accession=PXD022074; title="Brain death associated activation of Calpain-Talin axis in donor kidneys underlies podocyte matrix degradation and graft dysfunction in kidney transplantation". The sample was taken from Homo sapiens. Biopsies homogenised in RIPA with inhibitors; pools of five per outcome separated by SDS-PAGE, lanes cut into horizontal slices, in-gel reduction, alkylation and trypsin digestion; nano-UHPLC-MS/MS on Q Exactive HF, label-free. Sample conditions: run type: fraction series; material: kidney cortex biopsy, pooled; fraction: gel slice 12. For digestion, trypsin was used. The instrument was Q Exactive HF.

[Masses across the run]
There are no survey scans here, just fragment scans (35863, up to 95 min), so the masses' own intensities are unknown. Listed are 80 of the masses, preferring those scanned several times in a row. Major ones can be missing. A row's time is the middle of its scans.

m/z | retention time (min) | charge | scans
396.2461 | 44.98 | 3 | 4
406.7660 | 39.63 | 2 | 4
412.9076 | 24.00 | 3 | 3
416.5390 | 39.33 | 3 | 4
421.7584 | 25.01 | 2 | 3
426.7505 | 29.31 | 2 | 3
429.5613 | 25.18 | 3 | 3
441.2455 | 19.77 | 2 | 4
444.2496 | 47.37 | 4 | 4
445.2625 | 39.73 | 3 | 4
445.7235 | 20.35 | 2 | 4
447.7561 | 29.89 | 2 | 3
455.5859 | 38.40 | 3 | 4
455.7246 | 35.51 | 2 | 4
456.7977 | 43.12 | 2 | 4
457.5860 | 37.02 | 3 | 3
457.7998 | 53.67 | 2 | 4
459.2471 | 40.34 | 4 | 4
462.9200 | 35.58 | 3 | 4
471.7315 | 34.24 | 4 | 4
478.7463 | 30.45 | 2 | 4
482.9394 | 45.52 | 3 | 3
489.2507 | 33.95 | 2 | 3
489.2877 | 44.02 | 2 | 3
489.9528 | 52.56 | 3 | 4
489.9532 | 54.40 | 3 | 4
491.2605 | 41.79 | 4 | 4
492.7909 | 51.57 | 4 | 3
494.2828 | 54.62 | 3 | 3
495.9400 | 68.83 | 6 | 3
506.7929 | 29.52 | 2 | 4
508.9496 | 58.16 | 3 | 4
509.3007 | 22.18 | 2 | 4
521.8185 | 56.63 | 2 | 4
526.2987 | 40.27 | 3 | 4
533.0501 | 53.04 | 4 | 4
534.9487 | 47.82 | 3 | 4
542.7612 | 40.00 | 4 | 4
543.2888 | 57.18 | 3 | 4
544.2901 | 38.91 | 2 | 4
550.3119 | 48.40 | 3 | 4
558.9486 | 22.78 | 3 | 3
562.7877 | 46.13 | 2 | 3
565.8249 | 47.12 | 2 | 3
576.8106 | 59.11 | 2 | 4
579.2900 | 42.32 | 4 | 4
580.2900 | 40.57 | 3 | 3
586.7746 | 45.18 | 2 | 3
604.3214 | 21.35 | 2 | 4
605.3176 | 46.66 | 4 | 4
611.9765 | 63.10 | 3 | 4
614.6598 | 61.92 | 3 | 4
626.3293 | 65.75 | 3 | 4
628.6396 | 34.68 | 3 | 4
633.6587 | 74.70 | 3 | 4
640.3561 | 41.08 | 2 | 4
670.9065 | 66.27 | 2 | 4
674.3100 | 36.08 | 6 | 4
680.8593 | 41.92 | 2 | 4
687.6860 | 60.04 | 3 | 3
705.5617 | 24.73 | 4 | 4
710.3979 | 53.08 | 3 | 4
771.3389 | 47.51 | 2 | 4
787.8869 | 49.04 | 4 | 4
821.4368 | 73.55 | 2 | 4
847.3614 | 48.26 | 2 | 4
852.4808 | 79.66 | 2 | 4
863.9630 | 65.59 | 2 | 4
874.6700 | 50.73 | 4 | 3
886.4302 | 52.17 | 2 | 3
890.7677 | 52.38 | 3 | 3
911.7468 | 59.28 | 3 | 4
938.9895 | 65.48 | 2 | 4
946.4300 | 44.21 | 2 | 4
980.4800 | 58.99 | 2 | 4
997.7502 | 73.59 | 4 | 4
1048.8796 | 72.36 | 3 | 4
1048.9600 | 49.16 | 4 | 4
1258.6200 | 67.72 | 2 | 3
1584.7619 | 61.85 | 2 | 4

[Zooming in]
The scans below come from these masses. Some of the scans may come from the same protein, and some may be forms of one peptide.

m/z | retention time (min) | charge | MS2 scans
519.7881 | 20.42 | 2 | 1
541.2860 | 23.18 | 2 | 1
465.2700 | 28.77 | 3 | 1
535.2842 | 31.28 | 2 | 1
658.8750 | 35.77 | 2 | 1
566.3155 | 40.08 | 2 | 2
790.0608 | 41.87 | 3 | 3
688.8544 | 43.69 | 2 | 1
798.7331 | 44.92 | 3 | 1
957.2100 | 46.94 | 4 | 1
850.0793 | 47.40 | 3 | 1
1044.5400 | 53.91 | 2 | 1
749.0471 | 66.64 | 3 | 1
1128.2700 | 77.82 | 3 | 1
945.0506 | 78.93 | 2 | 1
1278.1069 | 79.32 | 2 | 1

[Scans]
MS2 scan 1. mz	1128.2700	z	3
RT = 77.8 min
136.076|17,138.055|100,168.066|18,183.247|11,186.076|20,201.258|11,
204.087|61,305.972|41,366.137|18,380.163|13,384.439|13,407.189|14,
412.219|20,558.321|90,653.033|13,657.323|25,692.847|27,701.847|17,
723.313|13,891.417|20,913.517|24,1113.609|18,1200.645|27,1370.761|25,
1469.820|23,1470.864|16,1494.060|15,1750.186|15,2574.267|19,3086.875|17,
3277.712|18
Suggested sequence: ASLDRPFTNLESAFYSIVGLSSLGAQVPDAKK as its M+1 isotope - tentative, 60%
Labelled peaks:
y5	558.321
y9	913.517
y11	1113.609
y12	1200.645
y14	1370.761
y15	1469.820
b13^2	701.847
b12-H2O^2	657.323
b13-H2O^2	692.847
b16-H2O^2	891.417
internal PDAK	412.219
Y immonium	136.076

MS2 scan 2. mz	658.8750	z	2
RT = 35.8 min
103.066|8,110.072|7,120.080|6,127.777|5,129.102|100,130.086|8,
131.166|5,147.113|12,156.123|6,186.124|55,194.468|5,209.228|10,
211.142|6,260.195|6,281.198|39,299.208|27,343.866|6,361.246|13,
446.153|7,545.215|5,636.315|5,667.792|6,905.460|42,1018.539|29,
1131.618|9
Suggested sequence: GKLLSNDEVTIK - confident, 99%
Labelled peaks:
y1	147.113
y2	260.195
y3	361.246
y8	905.460
y9	1018.539
y10	1131.618
b2	186.124
b3	299.208
y1-H2O	129.102
y1-NH3	130.086
b3-H2O	281.198
internal SNDE	446.153

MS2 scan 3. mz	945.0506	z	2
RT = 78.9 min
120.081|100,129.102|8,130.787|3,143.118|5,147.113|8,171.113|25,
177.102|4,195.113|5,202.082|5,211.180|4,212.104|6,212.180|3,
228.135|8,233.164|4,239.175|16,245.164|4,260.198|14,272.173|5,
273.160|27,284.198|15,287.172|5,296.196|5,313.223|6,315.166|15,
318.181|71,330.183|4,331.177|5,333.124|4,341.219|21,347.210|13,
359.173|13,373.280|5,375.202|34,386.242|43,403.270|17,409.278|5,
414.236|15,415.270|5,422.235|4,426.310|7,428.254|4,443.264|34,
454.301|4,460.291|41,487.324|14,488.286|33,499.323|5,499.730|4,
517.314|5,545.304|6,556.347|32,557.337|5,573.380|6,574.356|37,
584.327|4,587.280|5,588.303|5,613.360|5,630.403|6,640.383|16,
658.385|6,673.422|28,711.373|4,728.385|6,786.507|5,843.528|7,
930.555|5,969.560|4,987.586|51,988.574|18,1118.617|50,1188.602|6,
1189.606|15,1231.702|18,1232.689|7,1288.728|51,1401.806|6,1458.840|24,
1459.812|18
Suggested sequence: IGFLGLGLMGSGIVSNLLK - confident, 99%
Labelled peaks:
y1	147.113
y2	260.198
y3	373.280
y4	487.324
y5	574.356
y6	673.422
y7	786.507
y8	843.528
y9	930.555
y10	987.586
y11	1118.617
y12	1231.702
y13	1288.728
y14	1401.806
y15	1458.840
b2	171.113
b3	318.181
b5	488.286
b7	658.385
y1-H2O	129.102
y5-H2O	556.347
y10-H2O	969.560
b7-H2O	640.383
a2	143.118
a5	460.291
internal SN	202.082
internal NL	228.135
internal LGL	284.198
internal SNL	315.166
internal MGSG	333.124
internal NLL	341.219
internal GLMG	359.173
internal GFLG	375.202
internal IVSN	414.236
F immonium	120.081

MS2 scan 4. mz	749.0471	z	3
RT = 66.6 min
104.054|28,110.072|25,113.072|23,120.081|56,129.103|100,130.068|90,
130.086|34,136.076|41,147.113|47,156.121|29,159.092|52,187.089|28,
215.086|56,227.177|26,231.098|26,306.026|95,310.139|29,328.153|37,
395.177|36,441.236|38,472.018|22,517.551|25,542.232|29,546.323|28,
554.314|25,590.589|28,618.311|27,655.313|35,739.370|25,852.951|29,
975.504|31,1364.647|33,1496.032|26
Suggested sequence: [Delta:H(2)C(2)]-MGPTELLIEMEDWKGDKVK - tentative, 40%
Labelled peaks:
y1	147.113
y5	546.323
y10^2	618.311
y11	1364.647
y12^2	739.370
b2	215.086
b5	542.232
b6	655.313
y1-H2O	129.103
y1-NH3	130.086
b4-H2O	395.177
a1	130.068
a2	187.089
internal LL	227.177
internal TE	231.098
internal PTE-H2O	310.139
internal PTE	328.153
internal PTEL	441.236
M immonium	104.054
W immonium	159.092

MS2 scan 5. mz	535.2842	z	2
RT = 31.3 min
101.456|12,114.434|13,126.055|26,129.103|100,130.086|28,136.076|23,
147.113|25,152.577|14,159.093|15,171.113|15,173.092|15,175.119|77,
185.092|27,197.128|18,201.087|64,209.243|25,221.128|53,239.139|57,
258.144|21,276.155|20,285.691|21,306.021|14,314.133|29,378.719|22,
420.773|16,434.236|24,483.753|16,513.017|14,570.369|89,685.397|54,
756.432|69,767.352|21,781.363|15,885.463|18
Suggested sequence: [Acetyl]-AAEADGPLKR - confident, 99%
Labelled peaks:
y1	175.119
y5	570.369
y5^2	285.691
y6	685.397
y7	756.432
y7^2	378.719
y8	885.463
b2	185.092
b3	314.133
b8	767.352
y8-H2O^2	434.236
internal AE-CO	173.092
internal AE	201.087

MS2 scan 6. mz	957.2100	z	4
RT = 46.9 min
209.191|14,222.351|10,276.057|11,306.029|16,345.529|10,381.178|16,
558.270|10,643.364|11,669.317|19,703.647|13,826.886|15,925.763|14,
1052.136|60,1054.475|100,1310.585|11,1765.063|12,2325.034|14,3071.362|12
Suggested sequence: LLDSLEPPGEPGPSTNIPENDTVDGREEKSASDSSGK as its M+1 isotope - tentative, 55%
Labelled peaks:
y13^2	669.317
y16^2	826.886
y20^2	1054.475
y25^2	1310.585
y31^3	1052.136
internal EPPG	381.178

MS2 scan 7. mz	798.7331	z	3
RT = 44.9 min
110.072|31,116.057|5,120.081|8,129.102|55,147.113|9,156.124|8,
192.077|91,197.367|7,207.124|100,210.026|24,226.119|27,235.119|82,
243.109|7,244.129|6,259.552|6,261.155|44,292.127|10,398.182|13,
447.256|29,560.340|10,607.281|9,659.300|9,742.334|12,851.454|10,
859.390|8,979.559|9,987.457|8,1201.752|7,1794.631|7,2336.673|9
Suggested sequence: [Delta:H(2)C(2)]-AHYGGFTVQNEANKYQISVNK - fairly confident, 90%
Labelled peaks:
y1	147.113
y2	261.155
y4	447.256
y5	560.340
y7	851.454
y8	979.559
b2	235.119
b3	398.182
b6	659.300
b9	987.457
y1-H2O	129.102
y2-NH3	244.129
b7-H2O	742.334
a2	207.124
internal QN	243.109
internal YQ	292.127
H immonium	110.072
F immonium	120.081

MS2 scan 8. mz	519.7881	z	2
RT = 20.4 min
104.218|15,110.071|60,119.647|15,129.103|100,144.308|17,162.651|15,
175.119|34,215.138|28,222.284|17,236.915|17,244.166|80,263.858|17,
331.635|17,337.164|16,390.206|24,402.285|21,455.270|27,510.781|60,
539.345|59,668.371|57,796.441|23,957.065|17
Suggested sequence: ELQEHVKR - confident, 99%
Labelled peaks:
y1	175.119
y3	402.285
y4	539.345
y5	668.371
y6	796.441
y7^2	455.270
y6-NH3^2	390.206
a2	215.138
precursor-H2O^2	510.781
H immonium	110.071

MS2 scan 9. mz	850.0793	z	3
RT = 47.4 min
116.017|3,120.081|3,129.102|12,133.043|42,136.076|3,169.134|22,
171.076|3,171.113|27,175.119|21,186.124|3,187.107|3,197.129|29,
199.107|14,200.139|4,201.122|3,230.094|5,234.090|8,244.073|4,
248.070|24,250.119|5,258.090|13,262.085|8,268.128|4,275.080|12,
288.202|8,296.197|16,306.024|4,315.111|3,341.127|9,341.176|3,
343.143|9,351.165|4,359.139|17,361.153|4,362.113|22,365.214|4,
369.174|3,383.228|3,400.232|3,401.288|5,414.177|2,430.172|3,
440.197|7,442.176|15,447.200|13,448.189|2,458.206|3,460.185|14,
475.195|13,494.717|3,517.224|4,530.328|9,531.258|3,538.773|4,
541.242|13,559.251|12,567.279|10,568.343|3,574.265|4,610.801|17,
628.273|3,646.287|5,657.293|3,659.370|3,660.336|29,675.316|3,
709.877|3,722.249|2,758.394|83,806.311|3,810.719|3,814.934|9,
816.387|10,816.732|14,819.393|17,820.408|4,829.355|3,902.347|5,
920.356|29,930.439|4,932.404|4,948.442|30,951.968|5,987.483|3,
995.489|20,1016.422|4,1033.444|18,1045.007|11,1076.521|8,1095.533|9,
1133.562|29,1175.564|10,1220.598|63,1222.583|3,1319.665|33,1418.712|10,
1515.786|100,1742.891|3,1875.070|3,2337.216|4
Suggested sequence: TPC[Carbamidomethyl]TVSC[Carbamidomethyl]NIPVVSGKEC[Carbamidomethyl]EEIIR - confident, 98%
Labelled peaks:
y1	175.119
y2	288.202
y3	401.288
y4	530.328
y5	659.370
y6	819.393
y7	948.442
y8	1076.521
y8^2	538.773
y9	1133.562
y9^2	567.279
y10	1220.598
y10^2	610.801
y11	1319.665
y11^2	660.336
y12	1418.712
y12^2	709.877
y13	1515.786
y13^2	758.394
y14^2	814.934
y15	1742.891
y16^2	951.968
y17^2	995.489
y18^2	1045.007
y19^2	1095.533
y20^2	1175.564
b2	199.107
b3	359.139
b4	460.185
b5	559.251
b6	646.287
b7	806.311
b8	920.356
b9	1033.444
y7-H2O	930.439
b3-H2O	341.127
b4-H2O	442.176
b5-H2O	541.242
b6-H2O	628.273
b8-H2O	902.347
b9-NH3	1016.422
a2	171.113
a5	531.258
internal PV-CO	169.134
internal GK	186.124
internal VS	187.107
internal PV	197.129
internal TV	201.122
internal PC[Carbamidomethyl]-CO	230.094
internal C[Carbamidomethyl]T-CO	234.090
internal C[Carbamidomethyl]T-H2O	244.073
internal SC[Carbamidomethyl]	248.070
internal PC[Carbamidomethyl]	258.090
internal C[Carbamidomethyl]T	262.085
internal C[Carbamidomethyl]N	275.080
internal PVV	296.197
internal C[Carbamidomethyl]TV-H2O	343.143
internal C[Carbamidomethyl]TV	361.153
internal SC[Carbamidomethyl]N	362.113
internal PVVS	383.228
internal PC[Carbamidomethyl]TV	458.206
internal SC[Carbamidomethyl]NI	475.195
internal PVVSGK	568.343
C(cam) immonium	133.043

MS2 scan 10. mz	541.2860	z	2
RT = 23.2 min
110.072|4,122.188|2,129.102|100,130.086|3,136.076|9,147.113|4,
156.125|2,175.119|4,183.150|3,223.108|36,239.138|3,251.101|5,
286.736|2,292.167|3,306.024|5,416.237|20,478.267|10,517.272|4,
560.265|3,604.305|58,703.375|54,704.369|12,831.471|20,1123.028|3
Suggested sequence: SYKVSTSGPR - confident, 99%
Labelled peaks:
y1	175.119
y5	517.272
y6	604.305
y7	703.375
y8	831.471
y8^2	416.237
b2	251.101
b4	478.267
a2	223.108
internal YK	292.167
Y immonium	136.076

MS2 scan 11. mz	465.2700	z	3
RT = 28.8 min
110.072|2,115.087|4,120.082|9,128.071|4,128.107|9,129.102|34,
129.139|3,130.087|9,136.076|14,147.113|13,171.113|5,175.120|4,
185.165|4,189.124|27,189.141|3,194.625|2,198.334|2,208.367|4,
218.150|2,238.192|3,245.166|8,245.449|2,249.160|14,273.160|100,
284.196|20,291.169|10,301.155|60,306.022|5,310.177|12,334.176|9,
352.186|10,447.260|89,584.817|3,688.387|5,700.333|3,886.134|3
Suggested sequence: unassigned

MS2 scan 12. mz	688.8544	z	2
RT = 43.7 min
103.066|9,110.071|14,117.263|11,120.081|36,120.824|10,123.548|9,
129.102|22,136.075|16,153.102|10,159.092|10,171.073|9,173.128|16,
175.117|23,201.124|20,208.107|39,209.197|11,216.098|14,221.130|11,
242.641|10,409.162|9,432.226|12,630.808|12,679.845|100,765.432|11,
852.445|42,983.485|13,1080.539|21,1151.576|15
Suggested sequence: QPAPMSTVLYNR - confident, 99%
Labelled peaks:
y1	175.117
y7	852.445
y8	983.485
y9	1080.539
y10	1151.576
b2-H2O	208.107
precursor-H2O^2	679.845
Y immonium	136.075

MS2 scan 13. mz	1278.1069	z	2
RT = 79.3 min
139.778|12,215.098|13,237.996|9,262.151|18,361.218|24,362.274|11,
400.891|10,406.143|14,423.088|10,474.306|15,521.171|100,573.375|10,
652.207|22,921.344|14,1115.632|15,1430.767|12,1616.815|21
Suggested sequence: C[Pyro-carbamidomethyl]YVDMSTVDADTVTELAQVIVSR - tentative, 40%
Labelled peaks:
y2	262.151
y3	361.218
y4	474.306
y5	573.375
y10	1115.632
y13	1430.767
b3	406.143
b4	521.171
b5	652.207
b8-H2O	921.344

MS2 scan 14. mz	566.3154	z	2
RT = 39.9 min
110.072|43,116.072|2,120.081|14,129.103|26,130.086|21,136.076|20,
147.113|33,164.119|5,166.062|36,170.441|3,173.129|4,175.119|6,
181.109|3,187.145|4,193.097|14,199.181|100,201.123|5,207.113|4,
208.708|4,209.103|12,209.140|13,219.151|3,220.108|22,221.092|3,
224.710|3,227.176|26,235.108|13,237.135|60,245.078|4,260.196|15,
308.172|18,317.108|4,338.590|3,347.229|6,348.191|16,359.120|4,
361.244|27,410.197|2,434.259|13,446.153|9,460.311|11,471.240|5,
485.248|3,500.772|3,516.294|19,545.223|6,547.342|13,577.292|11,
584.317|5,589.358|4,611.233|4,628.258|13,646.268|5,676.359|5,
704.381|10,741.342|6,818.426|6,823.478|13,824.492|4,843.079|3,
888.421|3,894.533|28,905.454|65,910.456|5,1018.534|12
Relative to scan 2, the neutral mass is about 185.12 Da lighter. Recurring here: scan 2's y1, y2, y3, y8 and y9.
Suggested sequence: LLSNDEVTIK - confident, 99%
Labelled peaks:
y1	147.113
y2	260.196
y3	361.244
y4	460.311
y5	589.358
y6	704.381
y7	818.426
y8	905.454
y9	1018.534
b2	227.176
y1-H2O	129.103
y1-NH3	130.086
y8-NH3	888.421
y9-H2O^2	500.772
a2	199.181
internal SND	317.108
internal NDE	359.120
internal SNDE	446.153

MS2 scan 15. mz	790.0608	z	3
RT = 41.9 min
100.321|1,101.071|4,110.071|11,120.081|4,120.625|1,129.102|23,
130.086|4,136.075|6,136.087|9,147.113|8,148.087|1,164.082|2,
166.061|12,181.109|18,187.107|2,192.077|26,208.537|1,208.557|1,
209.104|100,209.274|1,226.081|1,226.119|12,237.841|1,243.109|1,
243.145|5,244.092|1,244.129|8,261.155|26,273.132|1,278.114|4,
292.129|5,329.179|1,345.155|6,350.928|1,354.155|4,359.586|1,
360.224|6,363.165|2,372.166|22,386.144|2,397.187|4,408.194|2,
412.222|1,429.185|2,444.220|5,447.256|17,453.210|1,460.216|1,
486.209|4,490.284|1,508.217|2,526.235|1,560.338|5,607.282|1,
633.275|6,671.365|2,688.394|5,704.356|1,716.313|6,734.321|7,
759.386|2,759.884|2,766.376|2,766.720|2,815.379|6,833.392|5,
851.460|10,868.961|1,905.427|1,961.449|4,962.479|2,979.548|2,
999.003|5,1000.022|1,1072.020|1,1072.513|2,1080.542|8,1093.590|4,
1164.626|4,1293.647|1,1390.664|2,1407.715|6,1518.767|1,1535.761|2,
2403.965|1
Against scan 7, this peptide measures about 26.02 Da lighter. Shared peaks include scan 7's y1, y2, y4, y5, y7 and y8. Shifted by that mass: that scan's b2 to 209.104, b3 to 372.166, b6 to 633.275, b9 to 961.449.
Suggested sequence: AHYGGFTVQNEANKYQISVNK - confident, 99%
Labelled peaks:
y1	147.113
y2	261.155
y3	360.224
y4	447.256
y5	560.338
y6	688.394
y7	851.460
y8	979.548
y8^2	490.284
y9	1093.590
y10	1164.626
y12	1407.715
y12^2	704.356
y13	1535.761
y18^2	999.003
y19^2	1080.542
y20^3	766.376
b2	209.104
b3	372.166
b4	429.185
b5	486.209
b6	633.275
b7	734.321
b8	833.392
b9	961.449
y1-H2O	129.102
y1-NH3	130.086
y2-H2O	243.145
y2-NH3	244.129
y6-NH3	671.365
y13-NH3	1518.767
y13-H2O^2	759.386
y13-NH3^2	759.884
y19-NH3^2	1072.020
b3-H2O	354.155
b7-H2O	716.313
b8-H2O	815.379
b8-H2O^2	408.194
a2	181.109
internal SV	187.107
internal NE-H2O	226.081
internal QN	243.109
internal NE	244.092
internal YGG	278.114
internal YQ	292.129
internal TVQ	329.179
internal GGFT	363.165
Q immonium	101.071
H immonium	110.071
F immonium	120.081
Y immonium	136.075
y19-NH3^2 13C	1072.513

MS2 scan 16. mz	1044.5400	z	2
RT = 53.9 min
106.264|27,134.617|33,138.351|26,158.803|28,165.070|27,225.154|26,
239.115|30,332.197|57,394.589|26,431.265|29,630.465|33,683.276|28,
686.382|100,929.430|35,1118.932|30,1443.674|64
Suggested sequence: AFIVLTPAYSSHDPEALTR - tentative, 60%
Labelled peaks:
y6	686.382
y13	1443.674
b3	332.197
b4	431.265

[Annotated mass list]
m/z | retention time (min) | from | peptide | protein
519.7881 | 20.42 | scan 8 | ELQEHVKR | ACSM5
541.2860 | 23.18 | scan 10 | SYKVSTSGPR | KRT8 (or a close relative)
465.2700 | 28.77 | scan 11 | no label | -
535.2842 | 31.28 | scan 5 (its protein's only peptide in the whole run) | [Acetyl]-AAEADGPLKR | MPDU1 (rests on one peptide)
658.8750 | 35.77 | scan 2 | GKLLSNDEVTIK | TFG
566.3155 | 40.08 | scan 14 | LLSNDEVTIK | TFG
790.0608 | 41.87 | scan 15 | AHYGGFTVQNEANKYQISVNK | FGB
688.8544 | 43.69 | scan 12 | QPAPMSTVLYNR | NUDCD1
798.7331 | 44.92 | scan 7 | [Delta:H(2)C(2)]-AHYGGFTVQNEANKYQISVNK | FGB
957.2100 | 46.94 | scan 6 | LLDSLEPPGEPGPSTNIPENDTVDGREEKSASDSSGK as its M+1 isotope (uncertain) | TFG, if the peptide is right
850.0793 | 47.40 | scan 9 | TPC[Carbamidomethyl]TVSC[Carbamidomethyl]NIPVVSGKEC[Carbamidomethyl]EEIIR | FGB
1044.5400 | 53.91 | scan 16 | AFIVLTPAYSSHDPEALTR (uncertain) | ACSM5, if the peptide is right
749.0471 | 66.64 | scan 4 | [Delta:H(2)C(2)]-MGPTELLIEMEDWKGDKVK (only a guess) | FGB, if the peptide is right
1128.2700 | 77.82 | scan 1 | ASLDRPFTNLESAFYSIVGLSSLGAQVPDAKK as its M+1 isotope (uncertain) | RPN2, if the peptide is right
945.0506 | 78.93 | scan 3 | IGFLGLGLMGSGIVSNLLK | GLYR1
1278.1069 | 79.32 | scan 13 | C[Pyro-carbamidomethyl]YVDMSTVDADTVTELAQVIVSR (only a guess) | GLYR1, if the peptide is right

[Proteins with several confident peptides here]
- Scans 2 and 14: 2 peptides of Protein TFG (TFG, Q92734). These scans cover residues 46-57 of its 400 residues. Scan 6 may belong here too.
- Scans 7, 9 and 15: 2 peptides of Fibrinogen beta chain (FGB, P02675). These scans cover residues 225-246 and 354-374 of its 491 residues. Scan 4 may belong here too.